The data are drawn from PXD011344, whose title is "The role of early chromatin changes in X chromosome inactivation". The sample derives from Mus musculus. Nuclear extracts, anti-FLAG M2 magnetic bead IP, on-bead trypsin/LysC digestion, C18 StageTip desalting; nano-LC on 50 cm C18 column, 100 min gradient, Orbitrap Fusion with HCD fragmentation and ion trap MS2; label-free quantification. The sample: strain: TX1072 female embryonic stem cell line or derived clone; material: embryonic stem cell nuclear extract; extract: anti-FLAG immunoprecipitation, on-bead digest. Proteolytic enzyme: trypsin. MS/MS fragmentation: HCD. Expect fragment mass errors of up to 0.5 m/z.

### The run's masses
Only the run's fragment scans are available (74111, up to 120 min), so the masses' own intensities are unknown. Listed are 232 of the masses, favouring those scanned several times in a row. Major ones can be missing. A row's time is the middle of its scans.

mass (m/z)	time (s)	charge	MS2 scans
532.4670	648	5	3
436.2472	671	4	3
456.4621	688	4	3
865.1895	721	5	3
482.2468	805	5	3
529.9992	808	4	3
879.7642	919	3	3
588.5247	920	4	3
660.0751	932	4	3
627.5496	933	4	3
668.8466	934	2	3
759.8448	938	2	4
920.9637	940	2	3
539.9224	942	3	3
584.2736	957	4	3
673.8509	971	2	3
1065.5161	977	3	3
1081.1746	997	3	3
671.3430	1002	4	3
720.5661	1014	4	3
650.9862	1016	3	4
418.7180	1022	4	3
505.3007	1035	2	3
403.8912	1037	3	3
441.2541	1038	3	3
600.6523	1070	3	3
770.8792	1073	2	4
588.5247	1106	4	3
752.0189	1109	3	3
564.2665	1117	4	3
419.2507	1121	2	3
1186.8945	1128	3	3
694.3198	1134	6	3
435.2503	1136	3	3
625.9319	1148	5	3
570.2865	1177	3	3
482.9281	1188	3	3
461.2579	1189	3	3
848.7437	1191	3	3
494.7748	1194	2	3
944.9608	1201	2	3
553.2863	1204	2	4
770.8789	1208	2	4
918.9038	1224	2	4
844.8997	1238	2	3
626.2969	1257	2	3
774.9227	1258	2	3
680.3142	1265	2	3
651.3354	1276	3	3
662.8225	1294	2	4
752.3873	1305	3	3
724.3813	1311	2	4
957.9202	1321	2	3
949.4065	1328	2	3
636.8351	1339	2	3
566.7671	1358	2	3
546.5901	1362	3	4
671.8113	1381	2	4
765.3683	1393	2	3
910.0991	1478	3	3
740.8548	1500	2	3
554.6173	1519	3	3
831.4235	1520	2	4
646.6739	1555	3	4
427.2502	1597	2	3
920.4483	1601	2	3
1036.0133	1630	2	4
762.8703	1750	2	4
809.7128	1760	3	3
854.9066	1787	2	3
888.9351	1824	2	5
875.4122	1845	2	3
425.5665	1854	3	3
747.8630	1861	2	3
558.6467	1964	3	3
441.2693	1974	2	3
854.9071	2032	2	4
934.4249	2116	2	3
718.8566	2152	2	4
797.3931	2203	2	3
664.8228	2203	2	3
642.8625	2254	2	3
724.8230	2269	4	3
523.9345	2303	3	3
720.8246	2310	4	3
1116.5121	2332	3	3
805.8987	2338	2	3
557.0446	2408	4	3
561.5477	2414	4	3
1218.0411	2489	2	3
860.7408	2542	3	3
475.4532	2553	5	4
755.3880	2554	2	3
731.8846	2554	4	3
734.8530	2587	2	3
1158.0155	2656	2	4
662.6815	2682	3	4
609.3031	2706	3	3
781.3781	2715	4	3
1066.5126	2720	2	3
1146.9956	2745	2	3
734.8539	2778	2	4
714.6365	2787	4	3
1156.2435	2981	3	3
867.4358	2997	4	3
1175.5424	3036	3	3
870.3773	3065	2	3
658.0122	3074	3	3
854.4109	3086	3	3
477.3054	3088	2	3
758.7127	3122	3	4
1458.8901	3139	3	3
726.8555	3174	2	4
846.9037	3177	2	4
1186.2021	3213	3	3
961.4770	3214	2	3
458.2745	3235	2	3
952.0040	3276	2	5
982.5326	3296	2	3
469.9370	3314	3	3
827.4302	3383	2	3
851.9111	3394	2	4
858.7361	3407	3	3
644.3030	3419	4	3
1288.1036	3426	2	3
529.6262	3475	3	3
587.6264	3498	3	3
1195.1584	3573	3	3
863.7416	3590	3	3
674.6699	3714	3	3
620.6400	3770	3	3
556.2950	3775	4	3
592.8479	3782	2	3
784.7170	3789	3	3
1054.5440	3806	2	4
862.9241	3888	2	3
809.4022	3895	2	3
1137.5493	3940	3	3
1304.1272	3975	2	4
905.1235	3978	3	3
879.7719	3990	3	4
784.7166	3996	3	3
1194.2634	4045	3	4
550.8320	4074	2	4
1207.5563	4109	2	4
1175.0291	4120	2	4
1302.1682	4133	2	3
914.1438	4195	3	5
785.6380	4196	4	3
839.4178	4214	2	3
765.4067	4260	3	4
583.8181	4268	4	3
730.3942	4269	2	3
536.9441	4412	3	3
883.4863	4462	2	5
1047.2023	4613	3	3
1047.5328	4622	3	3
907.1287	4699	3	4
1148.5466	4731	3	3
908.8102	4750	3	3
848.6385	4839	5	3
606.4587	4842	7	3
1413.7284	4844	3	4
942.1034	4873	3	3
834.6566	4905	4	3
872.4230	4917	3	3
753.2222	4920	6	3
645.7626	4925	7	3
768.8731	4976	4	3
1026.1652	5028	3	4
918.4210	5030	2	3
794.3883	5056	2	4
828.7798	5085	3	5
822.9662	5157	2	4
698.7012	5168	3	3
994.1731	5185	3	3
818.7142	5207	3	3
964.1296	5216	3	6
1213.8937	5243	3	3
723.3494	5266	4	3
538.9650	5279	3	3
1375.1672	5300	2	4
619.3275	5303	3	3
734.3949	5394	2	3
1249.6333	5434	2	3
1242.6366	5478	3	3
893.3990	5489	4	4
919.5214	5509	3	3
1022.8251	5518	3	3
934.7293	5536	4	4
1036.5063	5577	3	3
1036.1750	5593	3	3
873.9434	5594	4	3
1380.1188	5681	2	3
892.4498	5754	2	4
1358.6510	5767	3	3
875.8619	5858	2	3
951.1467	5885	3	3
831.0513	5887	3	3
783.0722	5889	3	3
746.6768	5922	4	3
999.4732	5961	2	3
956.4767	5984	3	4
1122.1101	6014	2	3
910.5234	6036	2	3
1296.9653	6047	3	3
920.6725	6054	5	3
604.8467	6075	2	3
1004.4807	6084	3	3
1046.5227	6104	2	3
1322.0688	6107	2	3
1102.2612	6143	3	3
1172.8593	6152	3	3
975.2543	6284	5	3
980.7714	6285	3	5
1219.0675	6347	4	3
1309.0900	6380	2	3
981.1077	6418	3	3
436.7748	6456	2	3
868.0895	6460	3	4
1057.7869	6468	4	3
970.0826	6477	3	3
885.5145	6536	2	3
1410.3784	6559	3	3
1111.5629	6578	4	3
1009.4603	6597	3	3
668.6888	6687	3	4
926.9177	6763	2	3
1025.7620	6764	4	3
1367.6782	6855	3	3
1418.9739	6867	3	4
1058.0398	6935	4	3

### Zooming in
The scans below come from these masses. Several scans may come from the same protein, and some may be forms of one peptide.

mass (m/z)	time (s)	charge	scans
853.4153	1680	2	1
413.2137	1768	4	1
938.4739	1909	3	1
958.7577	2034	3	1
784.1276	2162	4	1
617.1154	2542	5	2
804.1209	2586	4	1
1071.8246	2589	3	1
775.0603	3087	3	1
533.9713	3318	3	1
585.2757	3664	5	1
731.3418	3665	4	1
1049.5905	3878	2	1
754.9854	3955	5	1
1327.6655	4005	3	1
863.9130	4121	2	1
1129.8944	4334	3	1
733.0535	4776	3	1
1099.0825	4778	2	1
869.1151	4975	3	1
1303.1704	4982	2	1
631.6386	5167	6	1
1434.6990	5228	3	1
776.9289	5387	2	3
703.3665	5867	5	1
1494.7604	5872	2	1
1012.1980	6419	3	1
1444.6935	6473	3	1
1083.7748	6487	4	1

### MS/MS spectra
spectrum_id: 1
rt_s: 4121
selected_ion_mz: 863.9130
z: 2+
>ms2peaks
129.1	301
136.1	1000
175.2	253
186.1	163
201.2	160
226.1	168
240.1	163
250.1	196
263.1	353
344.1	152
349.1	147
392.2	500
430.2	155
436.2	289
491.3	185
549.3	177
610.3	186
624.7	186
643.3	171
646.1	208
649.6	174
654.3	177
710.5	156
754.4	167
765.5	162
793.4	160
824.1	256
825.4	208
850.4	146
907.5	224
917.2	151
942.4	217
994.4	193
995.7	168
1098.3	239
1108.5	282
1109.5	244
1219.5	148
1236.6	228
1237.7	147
Proposed sequence: FDEVQNSGGMILSVCK - 0.99
Protein: Isoform 2 of CLIP-associating protein 2 (Clasp2, Q8BRT1-5) (or a close relative)
Interpreted peaks:
250.1 → y2
349.1 → y3
436.2 → y4
549.3 → y5
793.4 → y7
850.4 → y8
907.5 → y9
994.4 → y10
1108.5 → y11
1236.6 → y12
263.1 → b2
392.2 → b3
491.3 → b4
129.1 → y1-H2O
1109.5 → y11+i
1237.7 → y12+i

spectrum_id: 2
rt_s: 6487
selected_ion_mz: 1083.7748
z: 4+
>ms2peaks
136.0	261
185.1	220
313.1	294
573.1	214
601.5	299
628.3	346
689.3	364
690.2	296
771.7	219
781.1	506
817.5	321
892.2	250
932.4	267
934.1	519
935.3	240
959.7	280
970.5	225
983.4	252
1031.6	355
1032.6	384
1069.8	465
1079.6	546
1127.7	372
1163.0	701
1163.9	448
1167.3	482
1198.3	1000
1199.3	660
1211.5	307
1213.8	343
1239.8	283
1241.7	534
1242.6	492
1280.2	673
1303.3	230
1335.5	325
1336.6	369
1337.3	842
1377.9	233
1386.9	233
Proposed sequence: QALVEFEDVLGACNAVNYAADNQIYIAGHPAFVNYSTSQ(+0.98)K - 0.25 or QALVEFEDVLGACNAVNYAADNQIYIAGHPAFVN(+0.98)YSTSQK - 0.20 or QALVEFEDVLGACNAVNYAADN(+0.98)QIYIAGHPAFVNYSTSQK - 0.15 or QALVEFEDVLGACNAVNYAADNQIYIAGHPAFVNYSTSQK picked at isotope +1 - 0.15
Protein: Heterogeneous nuclear ribonucleoprotein L (Hnrnpl, Q8R081), if the peptide is right
Interpreted peaks (first sequence):
1127.7 → y20(2+)
1163.0 → y21(2+)
1198.3 → y22(2+)
1280.2 → y23(2+)
1337.3 → y24(2+)
892.2 → y24(3+)
1386.9 → y25(2+)
313.1 → b3
817.5 → b7
932.4 → b8
1031.6 → b9
601.5 → b11(2+)
1377.9 → y25-H2O(2+)
573.1 → b10(2+) or y10(2+)
1079.6 → parent-H2O(4+)
136.0 → imm(Y)

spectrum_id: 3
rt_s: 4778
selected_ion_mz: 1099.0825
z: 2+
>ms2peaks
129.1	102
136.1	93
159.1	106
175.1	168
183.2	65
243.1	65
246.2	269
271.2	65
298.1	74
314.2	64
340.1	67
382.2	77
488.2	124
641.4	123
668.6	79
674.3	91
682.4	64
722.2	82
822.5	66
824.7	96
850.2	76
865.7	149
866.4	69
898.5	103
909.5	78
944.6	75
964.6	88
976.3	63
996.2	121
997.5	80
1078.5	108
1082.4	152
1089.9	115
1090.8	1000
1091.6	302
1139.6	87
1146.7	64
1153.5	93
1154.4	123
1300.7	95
Proposed sequence: NRQLEQELQQLSLELEAR - 0.90
Protein: Leucine zipper putative tumor suppressor 2 (Lzts2, Q91YU6)
Interpreted peaks:
175.1 → y1
246.2 → y2
488.2 → y4
271.2 → b2
641.4 → b5
898.5 → b7
1139.6 → b9
382.2 → b3-NH3
243.1 → a2
1089.9 → parent-H2O(2+)

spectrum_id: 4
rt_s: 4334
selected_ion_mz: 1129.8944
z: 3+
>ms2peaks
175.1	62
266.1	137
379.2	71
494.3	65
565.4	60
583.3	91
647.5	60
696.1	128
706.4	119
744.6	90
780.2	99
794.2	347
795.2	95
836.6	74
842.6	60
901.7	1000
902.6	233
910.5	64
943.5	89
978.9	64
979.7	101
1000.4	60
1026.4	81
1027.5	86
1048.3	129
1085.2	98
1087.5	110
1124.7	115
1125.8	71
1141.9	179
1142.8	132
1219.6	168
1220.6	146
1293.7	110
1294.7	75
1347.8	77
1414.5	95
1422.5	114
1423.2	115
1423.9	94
Proposed sequence: AGHLDAEASGLRDPPVPPATTDPFLLAESDEAK - 0.90
Protein: Leucine zipper putative tumor suppressor 2 (Lzts2, Q91YU6)
Interpreted peaks:
1219.6 → y11
901.7 → y17(2+)
1048.3 → y20(2+)
1347.8 → y26(2+)
1087.5 → y31(3+)
266.1 → b3
379.2 → b4
494.3 → b5
565.4 → b6
1293.7 → b13
647.5 → b13(2+)
696.1 → b14(2+)
744.6 → b15(2+)
794.2 → b16(2+)
842.6 → b17(2+)
1027.5 → b21(2+)
1085.2 → b22(2+)
1124.7 → b23-H2O(2+)
1220.6 → y11+i
1294.7 → b13+i

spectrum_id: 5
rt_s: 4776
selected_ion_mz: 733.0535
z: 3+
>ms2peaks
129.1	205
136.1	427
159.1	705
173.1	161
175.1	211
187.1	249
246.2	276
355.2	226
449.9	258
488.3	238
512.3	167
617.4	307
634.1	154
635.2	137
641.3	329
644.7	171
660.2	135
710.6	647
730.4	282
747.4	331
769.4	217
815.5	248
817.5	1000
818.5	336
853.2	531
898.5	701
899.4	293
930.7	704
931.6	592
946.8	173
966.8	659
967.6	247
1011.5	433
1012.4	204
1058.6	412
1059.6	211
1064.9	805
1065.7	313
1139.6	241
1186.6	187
The same neutral mass as scan 3, in a different charge state and at about the same time. Recurring here: scan 3's b5, b7, b9, y1, y2 and y4.
Proposed sequence: NRQLEQELQQLSLELEAR - 0.90
Protein: Leucine zipper putative tumor suppressor 2 (Lzts2, Q91YU6)
Interpreted peaks:
175.1 → y1
246.2 → y2
488.3 → y4
617.4 → y5
730.4 → y6
817.5 → y7
930.7 → y8
1058.6 → y9
1186.6 → y10
136.1 → b2(2+)
512.3 → b4
641.3 → b5
769.4 → b6
898.5 → b7
449.9 → b7(2+)
1011.5 → b8
1139.6 → b9
634.1 → b10(2+)
818.5 → y7+i
899.4 → b7+i
1012.4 → b8+i
1059.6 → y9+i

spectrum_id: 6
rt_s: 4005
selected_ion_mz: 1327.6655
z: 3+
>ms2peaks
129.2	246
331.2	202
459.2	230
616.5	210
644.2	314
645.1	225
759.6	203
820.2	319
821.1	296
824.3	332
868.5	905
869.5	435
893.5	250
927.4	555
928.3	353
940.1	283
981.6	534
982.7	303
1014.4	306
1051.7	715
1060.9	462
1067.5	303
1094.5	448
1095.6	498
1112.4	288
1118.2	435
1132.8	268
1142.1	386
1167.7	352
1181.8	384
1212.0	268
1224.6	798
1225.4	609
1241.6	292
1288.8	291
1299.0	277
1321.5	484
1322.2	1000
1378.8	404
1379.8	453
Proposed sequence: RQETEGPEPAEPQATEQPQMVSAEAGHLLPAAAVQAIK picked at isotope +1 - 0.90
Protein: Nuclear receptor subfamily 0 group B member 1 (Nr0b1, Q61066)
Interpreted peaks:
331.2 → y3
459.2 → y4
868.5 → y9
981.6 → y10
616.5 → y12(2+)
1288.8 → y13
824.3 → y17(2+)
1051.7 → y21(2+)
1378.8 → y27(2+)
644.2 → b5
927.4 → b8
1095.6 → b10
1224.6 → b11
940.1 → b17(2+)
1118.2 → b20(2+)
1167.7 → b21(2+)
129.2 → a1 or y1-H2O
1094.5 → y11 or b31(3+)
869.5 → y9+i
928.3 → b8+i
982.7 → y10+i
1225.4 → b11+i

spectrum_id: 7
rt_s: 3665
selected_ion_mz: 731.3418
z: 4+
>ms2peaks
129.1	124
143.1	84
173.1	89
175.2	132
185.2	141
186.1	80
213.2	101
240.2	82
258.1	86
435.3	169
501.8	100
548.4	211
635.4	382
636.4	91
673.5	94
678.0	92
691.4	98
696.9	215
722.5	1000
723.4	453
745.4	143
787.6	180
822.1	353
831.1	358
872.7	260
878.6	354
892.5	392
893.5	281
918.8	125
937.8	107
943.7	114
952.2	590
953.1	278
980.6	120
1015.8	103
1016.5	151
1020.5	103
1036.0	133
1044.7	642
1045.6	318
Proposed sequence: NSFSGHDPQHHTIDSLEQGISSLMER - 0.90
Protein: Dixin (Dixdc1, Q80Y83)
Interpreted peaks:
175.2 → y1
435.3 → y3
548.4 → y4
635.4 → y5
722.5 → y6
892.5 → y8
1020.5 → y9
745.4 → b7
673.5 → b12(2+)
787.6 → b14(2+)
831.1 → b15(2+)
952.2 → b17(2+)
678.0 → b18(3+)
1044.7 → b19(2+)
696.9 → b19(3+)
185.2 → b2-NH3
822.1 → b15-H2O(2+)
878.6 → b16-H2O(2+)
636.4 → y5+i
723.4 → y6+i
893.5 → y8+i

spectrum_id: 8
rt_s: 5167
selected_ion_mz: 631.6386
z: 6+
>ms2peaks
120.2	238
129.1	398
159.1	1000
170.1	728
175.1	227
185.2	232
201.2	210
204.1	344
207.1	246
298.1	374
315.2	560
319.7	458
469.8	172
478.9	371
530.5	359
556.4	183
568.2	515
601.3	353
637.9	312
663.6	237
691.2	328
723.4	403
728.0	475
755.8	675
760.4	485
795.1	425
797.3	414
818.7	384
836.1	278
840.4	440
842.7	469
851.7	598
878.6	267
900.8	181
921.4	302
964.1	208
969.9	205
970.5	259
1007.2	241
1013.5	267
Proposed sequence: WQISSFEEQDAHELFHVITSSLEDERDRQPR - 0.90
Protein: Ubiquitin carboxyl-terminal hydrolase 30 (Usp30, Q3UN04)
Interpreted peaks:
175.1 → y1
556.4 → y4
478.9 → y7(2+)
795.1 → y13(2+)
851.7 → y14(2+)
900.8 → y15(2+)
315.2 → b2
601.3 → y15(3+) or y9(2+)
969.9 → y16(2+) or y24(3+)
120.2 → imm(F)
159.1 → imm(W)

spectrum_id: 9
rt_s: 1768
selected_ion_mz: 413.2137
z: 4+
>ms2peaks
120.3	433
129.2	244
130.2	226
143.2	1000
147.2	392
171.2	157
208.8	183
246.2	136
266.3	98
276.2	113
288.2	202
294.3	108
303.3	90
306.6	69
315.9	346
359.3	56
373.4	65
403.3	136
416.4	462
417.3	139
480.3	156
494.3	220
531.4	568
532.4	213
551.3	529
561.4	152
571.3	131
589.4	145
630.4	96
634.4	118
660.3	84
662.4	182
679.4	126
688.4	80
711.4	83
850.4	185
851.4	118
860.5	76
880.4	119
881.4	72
Proposed sequence: KFEEEELDDVLRK - 0.95
Protein: Probable JmjC domain-containing histone demethylation protein 2C (Jmjd1c, Q69ZK6)
Interpreted peaks:
147.2 → y1
303.3 → y2
416.4 → y3
208.8 → y3(2+)
630.4 → y5
315.9 → y5(2+)
373.4 → y6(2+)
494.3 → y8(2+)
276.2 → b2
306.6 → y5-H2O(2+)
120.3 → imm(F)
417.3 → y3+i

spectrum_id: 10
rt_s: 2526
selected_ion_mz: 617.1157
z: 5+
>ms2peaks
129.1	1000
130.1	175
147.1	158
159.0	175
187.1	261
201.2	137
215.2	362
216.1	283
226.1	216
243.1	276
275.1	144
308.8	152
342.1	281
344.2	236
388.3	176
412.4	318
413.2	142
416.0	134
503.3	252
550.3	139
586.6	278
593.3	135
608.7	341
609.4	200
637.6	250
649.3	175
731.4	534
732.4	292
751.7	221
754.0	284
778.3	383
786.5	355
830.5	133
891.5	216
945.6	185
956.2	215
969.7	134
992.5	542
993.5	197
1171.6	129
Proposed sequence: TSAQLDKSPGLSQATVVTAAGDACPPQGVSPK - 0.90
Protein: TBC1 domain family member 10A (Tbc1d10a, P58802)
Interpreted peaks:
147.1 → y1
649.3 → y14(2+)
388.3 → b4
593.3 → b12(2+)
129.1 → y1-H2O
226.1 → y2-H2O
412.4 → y4-H2O
550.3 → b11(2+) or y11(2+)
992.5 → y21(2+) or b21(2+)

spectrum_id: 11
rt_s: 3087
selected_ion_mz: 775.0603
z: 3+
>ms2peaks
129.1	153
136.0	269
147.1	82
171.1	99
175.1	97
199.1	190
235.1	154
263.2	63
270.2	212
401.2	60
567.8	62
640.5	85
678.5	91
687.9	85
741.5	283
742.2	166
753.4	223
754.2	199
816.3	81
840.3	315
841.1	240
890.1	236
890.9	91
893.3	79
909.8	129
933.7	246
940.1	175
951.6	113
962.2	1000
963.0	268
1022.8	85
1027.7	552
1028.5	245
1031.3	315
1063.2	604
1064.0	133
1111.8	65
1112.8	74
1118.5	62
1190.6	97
Proposed sequence: TPAMGSVSSLISGRPCPGGPAPQR - 0.90
Protein: Leucine zipper putative tumor suppressor 2 (Lzts2, Q91YU6)
Interpreted peaks:
175.1 → y1
640.5 → y13(2+)
753.4 → y15(2+)
840.3 → y17(2+)
890.1 → y18(2+)
933.7 → y19(2+)
962.2 → y20(2+)
1027.7 → y21(2+)
1063.2 → y22(2+)
1111.8 → y23(2+)
741.5 → y23(3+)
199.1 → b2
270.2 → b3
401.2 → b4
1118.5 → y11-NH3
687.9 → y14-H2O(2+)
171.1 → a2

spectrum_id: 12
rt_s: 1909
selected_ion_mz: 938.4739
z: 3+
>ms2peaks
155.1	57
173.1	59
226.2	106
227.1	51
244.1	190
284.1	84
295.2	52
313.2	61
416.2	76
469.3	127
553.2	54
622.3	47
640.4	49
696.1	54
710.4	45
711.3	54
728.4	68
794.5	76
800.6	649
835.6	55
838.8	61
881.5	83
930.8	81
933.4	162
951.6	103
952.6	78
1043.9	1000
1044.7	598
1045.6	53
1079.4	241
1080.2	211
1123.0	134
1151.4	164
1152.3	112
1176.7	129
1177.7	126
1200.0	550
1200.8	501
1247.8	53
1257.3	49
Proposed sequence: ATENPGSAPEVQDAQAAPKPGLSQPGAPK - 0.90
Protein: Ubiquitin carboxyl-terminal hydrolase 30 (Usp30, Q3UN04)
Interpreted peaks:
244.1 → y2
469.3 → y5
951.6 → y10
1176.7 → y12
1247.8 → y13
930.8 → y19(2+)
1043.9 → y21(2+)
696.1 → y21(3+)
1079.4 → y22(2+)
1123.0 → y23(2+)
1151.4 → y24(2+)
1200.0 → y25(2+)
173.1 → b2
416.2 → b4
728.4 → b8
226.2 → y2-H2O
155.1 → b2-H2O
284.1 → b3-H2O
553.2 → b6-NH3
640.4 → b7-NH3
710.4 → b8-H2O
711.3 → b8-NH3
952.6 → y10+i

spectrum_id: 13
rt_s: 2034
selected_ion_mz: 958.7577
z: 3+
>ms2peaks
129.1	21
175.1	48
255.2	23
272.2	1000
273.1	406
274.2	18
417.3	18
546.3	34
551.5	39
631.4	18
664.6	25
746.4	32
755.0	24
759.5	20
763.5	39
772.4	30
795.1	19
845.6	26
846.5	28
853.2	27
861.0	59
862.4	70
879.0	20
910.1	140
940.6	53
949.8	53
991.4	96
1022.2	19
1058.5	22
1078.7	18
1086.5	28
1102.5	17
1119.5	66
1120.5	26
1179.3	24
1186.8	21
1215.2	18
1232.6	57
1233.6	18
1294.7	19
Proposed sequence: SSEQATVADHNSNDSVLQECNVENQR - 0.90
Protein: Probable JmjC domain-containing histone demethylation protein 2C (Jmjd1c, Q69ZK6)
Interpreted peaks:
417.3 → y3
546.3 → y4
759.5 → y6
862.4 → y7
991.4 → y8
1119.5 → y9
1232.6 → y10
1086.5 → y19(2+)
1186.8 → y21(2+)
772.4 → b15(2+)
1058.5 → b20(2+)
763.5 → b15-H2O(2+)
746.4 → a8
1120.5 → y9+i
1233.6 → y10+i

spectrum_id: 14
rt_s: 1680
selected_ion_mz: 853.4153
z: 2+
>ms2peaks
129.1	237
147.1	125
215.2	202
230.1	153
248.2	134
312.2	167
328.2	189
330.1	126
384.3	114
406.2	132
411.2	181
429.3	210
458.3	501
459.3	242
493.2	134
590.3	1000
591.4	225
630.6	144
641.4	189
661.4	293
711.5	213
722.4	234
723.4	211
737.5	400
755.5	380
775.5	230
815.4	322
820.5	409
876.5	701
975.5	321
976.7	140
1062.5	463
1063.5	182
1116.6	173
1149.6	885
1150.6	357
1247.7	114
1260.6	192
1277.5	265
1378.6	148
Proposed sequence: VDLTQSSVTNAPSGSDK - 0.99
Protein: Probable JmjC domain-containing histone demethylation protein 2C (Jmjd1c, Q69ZK6)
Interpreted peaks:
147.1 → y1
406.2 → y4
493.2 → y5
590.3 → y6
661.4 → y7
775.5 → y8
876.5 → y9
975.5 → y10
1062.5 → y11
1149.6 → y12
1277.5 → y13
1378.6 → y14
215.2 → b2
328.2 → b3
429.3 → b4
1116.6 → b11
129.1 → y1-H2O
1260.6 → y13-NH3
737.5 → y15-H2O(2+)
411.2 → b4-H2O
591.4 → y6+i
976.7 → y10+i
1063.5 → y11+i
1150.6 → y12+i

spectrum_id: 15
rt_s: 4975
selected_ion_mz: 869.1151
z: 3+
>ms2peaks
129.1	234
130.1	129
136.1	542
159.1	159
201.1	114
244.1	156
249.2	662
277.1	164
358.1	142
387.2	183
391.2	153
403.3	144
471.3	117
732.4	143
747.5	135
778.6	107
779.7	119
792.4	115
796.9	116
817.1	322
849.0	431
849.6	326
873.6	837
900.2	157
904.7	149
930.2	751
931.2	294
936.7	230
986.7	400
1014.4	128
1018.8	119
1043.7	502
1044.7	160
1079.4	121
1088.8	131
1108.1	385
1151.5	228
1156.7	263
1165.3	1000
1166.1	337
Proposed sequence: YINENLIINTDELGRDCLINAAK - 0.90
Protein: T-complex protein 1 subunit alpha (Tcp1, P11983)
Interpreted peaks:
403.3 → y4
732.4 → y7
817.1 → y15(2+)
873.6 → y16(2+)
930.2 → y17(2+)
986.7 → y18(2+)
1043.7 → y19(2+)
1108.1 → y20(2+)
1165.3 → y21(2+)
277.1 → b2
391.2 → b3
747.5 → b6
129.1 → y1-H2O
201.1 → y2-NH3
249.2 → a2
136.1 → imm(Y)

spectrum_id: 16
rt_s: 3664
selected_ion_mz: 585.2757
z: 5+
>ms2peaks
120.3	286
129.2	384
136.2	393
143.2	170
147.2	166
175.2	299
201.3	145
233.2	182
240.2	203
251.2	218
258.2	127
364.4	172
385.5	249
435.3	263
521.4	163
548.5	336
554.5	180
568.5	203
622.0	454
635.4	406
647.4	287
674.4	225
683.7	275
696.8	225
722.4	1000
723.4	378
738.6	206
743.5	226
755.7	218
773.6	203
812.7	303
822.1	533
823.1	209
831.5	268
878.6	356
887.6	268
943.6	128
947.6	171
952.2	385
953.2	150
The same neutral mass as scan 7, in a different charge state and at about the same time. Shared peaks include that scan's b17(2+), b19(3+), y1, y3, y4, y5 and y6.
Proposed sequence: NSFSGHDPQHHTIDSLEQGISSLMER - 0.90
Protein: Dixin (Dixdc1, Q80Y83)
Interpreted peaks:
175.2 → y1
435.3 → y3
548.5 → y4
635.4 → y5
722.4 → y6
887.6 → b16(2+)
952.2 → b17(2+)
696.8 → b19(3+)
822.1 → b15-H2O(2+)
878.6 → b16-H2O(2+)
554.5 → b10(2+) or b15(3+)
120.3 → imm(F)
723.4 → y6+i

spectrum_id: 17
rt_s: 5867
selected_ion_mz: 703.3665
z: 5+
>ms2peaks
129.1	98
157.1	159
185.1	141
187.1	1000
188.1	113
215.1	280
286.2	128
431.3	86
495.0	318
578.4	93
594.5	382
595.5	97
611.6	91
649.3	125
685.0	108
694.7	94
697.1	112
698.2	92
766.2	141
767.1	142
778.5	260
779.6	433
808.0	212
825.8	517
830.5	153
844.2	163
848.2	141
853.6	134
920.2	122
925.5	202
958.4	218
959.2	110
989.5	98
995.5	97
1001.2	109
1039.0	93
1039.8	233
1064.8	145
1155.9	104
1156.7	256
Proposed sequence: TIALNQVEDVRTVLEHYALEDDPLEAFKQR - 0.99
Protein: Mitochondrial import inner membrane translocase subunit TIM50 (Timm50, Q9D880)
Interpreted peaks:
431.3 → y3
578.4 → y4
649.3 → y5
778.5 → y6
495.0 → y8(2+)
848.2 → y14(2+)
958.4 → y24(3+)
1001.2 → y25(3+)
1039.0 → y26(3+)
215.1 → b2
286.2 → b3
157.1 → y1-H2O
187.1 → a2
611.6 → y15(3+) or b11-H2O(2+)

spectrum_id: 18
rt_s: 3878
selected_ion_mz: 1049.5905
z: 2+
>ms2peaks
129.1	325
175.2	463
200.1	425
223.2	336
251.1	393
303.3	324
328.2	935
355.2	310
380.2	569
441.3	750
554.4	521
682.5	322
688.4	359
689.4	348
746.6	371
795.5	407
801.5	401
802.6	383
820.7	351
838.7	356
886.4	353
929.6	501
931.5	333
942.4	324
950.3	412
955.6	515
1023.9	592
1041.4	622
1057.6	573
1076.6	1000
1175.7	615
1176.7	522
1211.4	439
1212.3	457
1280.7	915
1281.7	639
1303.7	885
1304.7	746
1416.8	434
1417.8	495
Proposed sequence: AQQLLQLQVFQLQQEKR - 0.99
Protein: Leucine zipper putative tumor suppressor 2 (Lzts2, Q91YU6)
Interpreted peaks:
175.2 → y1
303.3 → y2
688.4 → y5
801.5 → y6
929.6 → y7
1076.6 → y8
1175.7 → y9
1303.7 → y10
1416.8 → y11
950.3 → y15(2+)
200.1 → b2
328.2 → b3
441.3 → b4
554.4 → b5
682.5 → b6
795.5 → b7
1176.7 → y9+i
1304.7 → y10+i

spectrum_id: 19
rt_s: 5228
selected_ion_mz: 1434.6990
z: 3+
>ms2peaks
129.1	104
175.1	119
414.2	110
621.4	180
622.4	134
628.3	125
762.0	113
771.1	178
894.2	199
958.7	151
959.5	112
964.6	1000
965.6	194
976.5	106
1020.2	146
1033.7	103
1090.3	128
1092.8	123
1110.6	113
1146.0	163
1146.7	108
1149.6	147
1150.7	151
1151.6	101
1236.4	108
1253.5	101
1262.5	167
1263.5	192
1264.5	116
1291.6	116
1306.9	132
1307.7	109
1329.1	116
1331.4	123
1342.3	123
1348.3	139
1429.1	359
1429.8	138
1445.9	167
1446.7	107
Proposed sequence: SSSGLLEWDSKSDALETLGFLNHYQMKNPN(+0.98)GPYPYTLK - 0.20 or SSSGLLEWDSKSDALETLGFLNHYQ(+0.98)MKNPNGPYPYTLK - 0.10 or SSSGLLEWDSKSDALETLGFLNHYQMKN(+0.98)PNGPYPYTLK - 0.05 or SSSGLLEWDSKSDALETLGFLNHYQMKNPNGPYPYTLK picked at isotope +1 - 0.05
Protein: Heterogeneous nuclear ribonucleoprotein L (Hnrnpl, Q8R081), if the peptide is right
Interpreted peaks (first sequence):
621.4 → y5
1150.7 → y10
976.5 → y16(2+)
1033.7 → y17(2+)
1090.3 → y18(2+)
1253.5 → y32(3+)
175.1 → b2
129.1 → y1-H2O
414.2 → b5-H2O
1429.1 → parent-H2O(3+)
1151.6 → y10+i

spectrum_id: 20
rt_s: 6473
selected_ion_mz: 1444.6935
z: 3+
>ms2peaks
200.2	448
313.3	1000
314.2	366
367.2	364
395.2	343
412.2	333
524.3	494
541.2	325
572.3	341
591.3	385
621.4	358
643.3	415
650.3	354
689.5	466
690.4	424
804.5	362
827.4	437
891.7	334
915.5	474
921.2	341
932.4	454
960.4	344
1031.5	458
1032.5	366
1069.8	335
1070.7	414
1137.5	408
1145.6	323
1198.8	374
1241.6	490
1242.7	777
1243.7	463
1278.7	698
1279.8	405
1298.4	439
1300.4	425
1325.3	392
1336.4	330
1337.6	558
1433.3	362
Proposed sequence: QALVEFEDVLGACNAVNYAADNQIYIAGHPAFVNYSTSQK picked at isotope +1 - 0.30 or QALVEFEDVLGACN(+0.98)AVNYAADNQIYIAGHPAFVNYSTSQK - 0.15 or QALVEFEDVLGACNAVNYAADN(+0.98)QIYIAGHPAFVNYSTSQK - 0.10 or QALVEFEDVLGACNAVNYAADNQ(+0.98)IYIAGHPAFVNYSTSQK - 0.10
Protein: Heterogeneous nuclear ribonucleoprotein L (Hnrnpl, Q8R081), if the peptide is right
Interpreted peaks (first sequence):
827.4 → y7
1241.6 → y11
621.4 → y11(2+)
1069.8 → y19(2+)
891.7 → y24(3+)
200.2 → b2
313.3 → b3
412.2 → b4
541.2 → b5
932.4 → b8
1031.5 → b9
395.2 → b4-NH3
524.3 → b5-NH3
1145.6 → b22-H2O(2+)
1032.5 → b9+i

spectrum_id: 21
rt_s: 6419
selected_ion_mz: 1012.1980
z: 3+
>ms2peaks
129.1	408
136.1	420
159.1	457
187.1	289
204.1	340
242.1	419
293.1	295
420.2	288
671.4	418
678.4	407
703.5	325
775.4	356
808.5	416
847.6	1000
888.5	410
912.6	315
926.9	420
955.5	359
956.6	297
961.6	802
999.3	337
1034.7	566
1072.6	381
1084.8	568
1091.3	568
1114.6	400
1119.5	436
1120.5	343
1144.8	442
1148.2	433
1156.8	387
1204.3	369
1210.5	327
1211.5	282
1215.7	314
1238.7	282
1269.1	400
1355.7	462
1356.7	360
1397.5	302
Proposed sequence: LQAGEELLLCLGTPGAIPDLEDDPSRLAK - 0.90
Protein: Isoform 2 of CLIP-associating protein 2 (Clasp2, Q8BRT1-5) (or a close relative)
Interpreted peaks:
671.4 → y6
1355.7 → y12
678.4 → y12(2+)
847.6 → y16(2+)
926.9 → y18(2+)
1034.7 → y20(2+)
1091.3 → y21(2+)
1204.3 → y23(2+)
1269.1 → y24(2+)
1397.5 → y27(2+)
242.1 → b2
129.1 → y1-H2O
1356.7 → y12+i

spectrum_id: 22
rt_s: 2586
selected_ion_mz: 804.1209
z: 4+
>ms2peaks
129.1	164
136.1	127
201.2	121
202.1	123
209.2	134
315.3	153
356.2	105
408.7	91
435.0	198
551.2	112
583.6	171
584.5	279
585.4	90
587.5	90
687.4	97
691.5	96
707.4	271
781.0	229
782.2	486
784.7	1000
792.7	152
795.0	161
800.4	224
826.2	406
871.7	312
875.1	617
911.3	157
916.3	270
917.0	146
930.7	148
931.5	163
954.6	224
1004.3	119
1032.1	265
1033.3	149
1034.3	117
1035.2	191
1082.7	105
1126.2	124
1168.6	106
Proposed sequence: NSLSSLPTYSTGGAEPTTNS(+79.97)PGGHLPSHGPGR - 0.70 or NSLSSLPTYSTGGAEPTT(+79.97)NSPGGHLPSHGPGR - 0.05 or NSLSSLPTYSTGGAEPT(+79.97)TNSPGGHLPSHGPGR - 0.05
The fragments leave the site open.
Protein: Leucine zipper putative tumor suppressor 2 (Lzts2, Q91YU6)
Interpreted peaks (first sequence):
707.4 → y7
1168.6 → y12
875.1 → y17(2+)
1032.1 → y21(2+)
1082.7 → y22(2+)
1126.2 → y23(2+)
871.7 → y26(3+)
202.1 → b2
315.3 → b3
800.4 → b8
782.2 → b16(2+)
954.6 → y20-H3PO4(2+)
826.2 → y17-H3PO4(2+) or y16(2+)
136.1 → imm(Y)

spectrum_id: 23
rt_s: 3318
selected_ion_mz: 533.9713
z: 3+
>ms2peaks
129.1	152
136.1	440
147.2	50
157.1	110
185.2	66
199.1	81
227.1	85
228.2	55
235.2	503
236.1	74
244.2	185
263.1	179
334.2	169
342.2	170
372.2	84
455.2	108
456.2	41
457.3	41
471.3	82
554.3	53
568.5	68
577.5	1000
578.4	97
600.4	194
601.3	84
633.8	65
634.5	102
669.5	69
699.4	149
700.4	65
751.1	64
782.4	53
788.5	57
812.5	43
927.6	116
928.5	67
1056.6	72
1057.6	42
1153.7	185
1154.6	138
Proposed sequence: VYALPEDLVEVKPK - 0.99
Protein: Plastin-3 (Pls3, Q99K51)
Interpreted peaks:
147.2 → y1
244.2 → y2
372.2 → y3
471.3 → y4
600.4 → y5
699.4 → y6
812.5 → y7
927.6 → y8
1056.6 → y9
1153.7 → y10
577.5 → y10(2+)
633.8 → y11(2+)
669.5 → y12(2+)
751.1 → y13(2+)
263.1 → b2
334.2 → b3
788.5 → b7
129.1 → y1-H2O
227.1 → y2-NH3
455.2 → y8-H2O(2+)
568.5 → y10-H2O(2+)
235.2 → a2
136.1 → imm(Y)
601.3 → y5+i
700.4 → y6+i
928.5 → y8+i
1057.6 → y9+i
1154.6 → y10+i

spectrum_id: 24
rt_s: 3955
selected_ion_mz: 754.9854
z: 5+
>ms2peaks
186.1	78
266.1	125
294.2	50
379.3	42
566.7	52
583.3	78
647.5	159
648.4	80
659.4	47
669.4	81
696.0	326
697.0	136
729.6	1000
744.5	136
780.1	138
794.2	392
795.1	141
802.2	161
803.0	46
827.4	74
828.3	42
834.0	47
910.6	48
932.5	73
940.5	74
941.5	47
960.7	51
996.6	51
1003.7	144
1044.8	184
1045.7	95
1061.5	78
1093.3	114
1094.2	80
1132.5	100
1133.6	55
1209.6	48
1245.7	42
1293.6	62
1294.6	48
Relative to scan 4, the neutral mass is about 383.23 Da heavier. The peaks in common include scan 4's b3, b4, b13, b13(2+), b14(2+), b15(2+) and b16(2+).
Proposed sequence: AGHLDAEASGLRDPPVPPATTDPFLLAESDEAKVQR - 0.90
Protein: Leucine zipper putative tumor suppressor 2 (Lzts2, Q91YU6)
Interpreted peaks:
932.5 → y8
1061.5 → y9
1132.5 → y10
1245.7 → y11
802.2 → y14(2+)
960.7 → y17(2+)
1044.8 → y19(2+)
266.1 → b3
379.3 → b4
1293.6 → b13
647.5 → b13(2+)
696.0 → b14(2+)
744.5 → b15(2+)
794.2 → b16(2+)
583.3 → y5-H2O
827.4 → y7-H2O
1093.3 → y20(2+) or y31(3+)
828.3 → y7-H2O+i
1294.6 → b13+i

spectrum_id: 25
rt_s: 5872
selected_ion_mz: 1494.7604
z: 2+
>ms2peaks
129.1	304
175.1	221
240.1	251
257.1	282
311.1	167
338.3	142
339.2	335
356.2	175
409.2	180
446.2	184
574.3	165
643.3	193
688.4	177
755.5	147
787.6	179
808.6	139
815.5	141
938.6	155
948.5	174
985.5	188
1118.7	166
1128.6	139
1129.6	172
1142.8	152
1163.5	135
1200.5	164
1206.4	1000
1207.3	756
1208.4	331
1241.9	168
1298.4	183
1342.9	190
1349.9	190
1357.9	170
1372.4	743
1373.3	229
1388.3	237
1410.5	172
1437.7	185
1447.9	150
Proposed sequence: YTLNVLEDLGEGQKANDDIIVNWVNR - 0.90
Protein: Plastin-3 (Pls3, Q99K51)
Interpreted peaks:
175.1 → y1
688.4 → y5
787.6 → y6
1128.6 → y9
1357.9 → y11
948.5 → b8
1118.7 → b10
815.5 → b7-H2O
574.3 → y4 or b5-NH3

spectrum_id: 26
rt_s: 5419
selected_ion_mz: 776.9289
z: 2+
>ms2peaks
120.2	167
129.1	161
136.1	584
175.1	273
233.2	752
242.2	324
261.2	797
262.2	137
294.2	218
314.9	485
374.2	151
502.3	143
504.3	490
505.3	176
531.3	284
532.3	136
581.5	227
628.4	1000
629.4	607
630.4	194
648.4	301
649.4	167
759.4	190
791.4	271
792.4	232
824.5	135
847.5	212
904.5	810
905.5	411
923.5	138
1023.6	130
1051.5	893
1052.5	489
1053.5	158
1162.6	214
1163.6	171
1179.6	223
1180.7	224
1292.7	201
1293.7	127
Proposed sequence: FILTRNFEALNSK - 0.25
Interpreted peaks:
1179.6 → y10
1292.7 → y11
261.2 → b2
374.2 → b3
129.1 → y1-H2O
791.4 → y7-NH3
1162.6 → y10-NH3
581.5 → y10-H2O(2+)
233.2 → a2
1163.6 → y10-NH3+i
1293.7 → y11+i

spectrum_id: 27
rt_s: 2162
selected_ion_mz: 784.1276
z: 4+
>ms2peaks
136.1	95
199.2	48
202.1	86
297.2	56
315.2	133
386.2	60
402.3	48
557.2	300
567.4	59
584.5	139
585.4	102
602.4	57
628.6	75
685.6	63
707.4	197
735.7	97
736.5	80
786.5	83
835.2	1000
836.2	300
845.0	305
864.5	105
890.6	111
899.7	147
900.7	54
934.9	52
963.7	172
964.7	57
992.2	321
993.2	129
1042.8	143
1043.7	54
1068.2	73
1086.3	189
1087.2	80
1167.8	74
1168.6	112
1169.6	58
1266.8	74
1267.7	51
Proposed sequence: NSLSSLPTYSTGGAEPTTNSPGGHLPSHGPGR - 0.99
Protein: Leucine zipper putative tumor suppressor 2 (Lzts2, Q91YU6)
Interpreted peaks:
386.2 → y4
707.4 → y7
1168.6 → y12
628.6 → y13(2+)
685.6 → y14(2+)
786.5 → y16(2+)
835.2 → y17(2+)
557.2 → y17(3+)
899.7 → y18(2+)
963.7 → y20(2+)
992.2 → y21(2+)
1042.8 → y22(2+)
1086.3 → y23(2+)
1167.8 → y24(2+)
1266.8 → y26(2+)
845.0 → y26(3+)
202.1 → b2
315.2 → b3
402.3 → b4
602.4 → b6
890.6 → y18-H2O(2+)
297.2 → b3-H2O
136.1 → imm(Y)
1169.6 → y12+i

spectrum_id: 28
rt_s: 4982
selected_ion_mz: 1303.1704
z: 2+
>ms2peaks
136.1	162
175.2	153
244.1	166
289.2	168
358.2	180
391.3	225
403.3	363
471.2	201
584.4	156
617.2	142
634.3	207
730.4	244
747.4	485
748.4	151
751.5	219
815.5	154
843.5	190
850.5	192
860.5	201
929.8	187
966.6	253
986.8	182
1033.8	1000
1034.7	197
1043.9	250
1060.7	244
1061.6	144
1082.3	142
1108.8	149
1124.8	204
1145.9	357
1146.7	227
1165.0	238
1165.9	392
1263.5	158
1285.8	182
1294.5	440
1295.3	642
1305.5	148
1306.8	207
The same neutral mass as scan 15, at another charge and at about the same time. Recurring here: that scan's b3, b6, y4, y18(2+) and y19(2+).
Proposed sequence: YINENLIINTDELGRDCLINAAK - 0.90
Protein: T-complex protein 1 subunit alpha (Tcp1, P11983)
Interpreted peaks:
289.2 → y3
403.3 → y4
1060.7 → y10
986.8 → y18(2+)
1043.9 → y19(2+)
391.3 → b3
634.3 → b5
747.4 → b6
860.5 → b7
617.2 → b5-NH3
730.4 → b6-NH3
843.5 → b7-NH3
1285.8 → y12-NH3 or b11-H2O
1294.5 → parent-H2O(2+)
748.4 → b6+i
1061.6 → y10+i

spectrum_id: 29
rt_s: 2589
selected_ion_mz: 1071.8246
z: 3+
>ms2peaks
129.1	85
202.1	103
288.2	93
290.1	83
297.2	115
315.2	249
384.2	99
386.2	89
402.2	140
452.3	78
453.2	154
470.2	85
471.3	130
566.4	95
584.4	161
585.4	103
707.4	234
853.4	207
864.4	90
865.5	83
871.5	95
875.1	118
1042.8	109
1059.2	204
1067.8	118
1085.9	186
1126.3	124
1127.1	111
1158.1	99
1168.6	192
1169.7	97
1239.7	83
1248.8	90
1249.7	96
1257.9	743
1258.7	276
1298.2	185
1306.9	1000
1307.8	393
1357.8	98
Relative to scan 27, the neutral mass is about 79.97 Da heavier. Shared peaks include scan 27's b2, b3, b4, y4, y7 and y12. Shifted by that mass, divided by the ion's charge: scan 27's y17(2+) to 875.1, y23(2+) to 1126.3, y26(2+) to 1306.9, y26(3+) to 871.5.
Proposed sequence: NSLSSLPTYSTGGAEPTTNS(+79.97)PGGHLPSHGPGR - 0.65 or NSLSSLPTY(+79.97)STGGAEPTTNSPGGHLPSHGPGR - 0.10 or NSLSSLPTYSTGGAEPTT(+79.97)NSPGGHLPSHGPGR - 0.05
The fragments leave the site open.
Protein: Leucine zipper putative tumor suppressor 2 (Lzts2, Q91YU6), if the peptide is right
Interpreted peaks (first sequence):
386.2 → y4
707.4 → y7
1168.6 → y12
875.1 → y17(2+)
1126.3 → y23(2+)
1306.9 → y26(2+)
871.5 → y26(3+)
202.1 → b2
315.2 → b3
402.2 → b4
1357.8 → y28-H3PO4(2+)
297.2 → b3-H2O
384.2 → b4-H2O
471.3 → b5-H2O
584.4 → b6-H2O
1257.9 → y26-H3PO4(2+) or y25(2+)
1169.7 → y12+i

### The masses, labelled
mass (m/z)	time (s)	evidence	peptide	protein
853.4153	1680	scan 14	VDLTQSSVTNAPSGSDK	Jmjd1c
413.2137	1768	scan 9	KFEEEELDDVLRK	Jmjd1c
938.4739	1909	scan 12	ATENPGSAPEVQDAQAAPKPGLSQPGAPK	Usp30
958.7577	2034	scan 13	SSEQATVADHNSNDSVLQECNVENQR	Jmjd1c
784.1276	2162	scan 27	NSLSSLPTYSTGGAEPTTNSPGGHLPSHGPGR	Lzts2
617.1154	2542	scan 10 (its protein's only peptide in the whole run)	TSAQLDKSPGLSQATVVTAAGDACPPQGVSPK	Tbc1d10a (rests on one peptide)
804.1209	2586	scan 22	NSLSSLPTYSTGGAEPTTNS(+79.97)PGGHLPSHGPGR (site uncertain)	Lzts2
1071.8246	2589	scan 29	NSLSSLPTYSTGGAEPTTNS(+79.97)PGGHLPSHGPGR (uncertain)	Lzts2, if the peptide is right
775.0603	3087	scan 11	TPAMGSVSSLISGRPCPGGPAPQR	Lzts2
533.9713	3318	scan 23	VYALPEDLVEVKPK	Pls3
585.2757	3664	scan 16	NSFSGHDPQHHTIDSLEQGISSLMER	Dixdc1
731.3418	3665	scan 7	NSFSGHDPQHHTIDSLEQGISSLMER	Dixdc1
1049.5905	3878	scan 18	AQQLLQLQVFQLQQEKR	Lzts2
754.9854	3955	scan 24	AGHLDAEASGLRDPPVPPATTDPFLLAESDEAKVQR	Lzts2
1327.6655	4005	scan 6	RQETEGPEPAEPQATEQPQMVSAEAGHLLPAAAVQAIK picked at isotope +1	Nr0b1
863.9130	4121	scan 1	FDEVQNSGGMILSVCK	Clasp2 (or a close relative)
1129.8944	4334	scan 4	AGHLDAEASGLRDPPVPPATTDPFLLAESDEAK	Lzts2
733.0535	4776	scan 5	NRQLEQELQQLSLELEAR	Lzts2
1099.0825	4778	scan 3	NRQLEQELQQLSLELEAR	Lzts2
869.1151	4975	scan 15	YINENLIINTDELGRDCLINAAK	Tcp1
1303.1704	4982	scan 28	YINENLIINTDELGRDCLINAAK	Tcp1
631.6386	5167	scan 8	WQISSFEEQDAHELFHVITSSLEDERDRQPR	Usp30
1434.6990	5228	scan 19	SSSGLLEWDSKSDALETLGFLNHYQMKNPN(+0.98)GPYPYTLK (only a guess)	Hnrnpl, if the peptide is right
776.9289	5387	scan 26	FILTRNFEALNSK (only a guess)	-
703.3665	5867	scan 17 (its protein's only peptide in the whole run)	TIALNQVEDVRTVLEHYALEDDPLEAFKQR	Timm50 (rests on one peptide)
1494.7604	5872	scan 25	YTLNVLEDLGEGQKANDDIIVNWVNR	Pls3
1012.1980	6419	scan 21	LQAGEELLLCLGTPGAIPDLEDDPSRLAK	Clasp2 (or a close relative)
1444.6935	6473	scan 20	QALVEFEDVLGACNAVNYAADNQIYIAGHPAFVNYSTSQK picked at isotope +1 (only a guess)	Hnrnpl, if the peptide is right
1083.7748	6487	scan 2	QALVEFEDVLGACNAVNYAADNQIYIAGHPAFVNYSTSQ(+0.98)K (only a guess)	Hnrnpl, if the peptide is right

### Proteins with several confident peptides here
- Scans 1 and 21: 2 peptides of Isoform 2 of CLIP-associating protein 2 (Clasp2, Q8BRT1-5). These scans cover residues 22-50 and 223-238 of its 600 residues. Each could also come from a close relative.
- Scans 3, 4, 5, 11, 18, 22, 24 and 27: 6 peptides of Leucine zipper putative tumor suppressor 2 (Lzts2, Q91YU6). These scans cover residues 23-46, 223-254, 388-404, 529-564 and 630-647 of its 671 residues. Scan 29 may belong here too.
- Scans 8 and 12: 2 peptides of Ubiquitin carboxyl-terminal hydrolase 30 (Usp30, Q3UN04). These scans cover residues 152-182 and 370-398 of its 517 residues.
- Scans 9, 13 and 14: 3 peptides of Probable JmjC domain-containing histone demethylation protein 2C (Jmjd1c, Q69ZK6). These scans cover residues 283-308, 389-405 and 2176-2188 of its 2350 residues.
- Scans 23 and 25: 2 peptides of Plastin-3 (Pls3, Q99K51). These scans cover residues 505-530 and 600-613 of its 630 residues.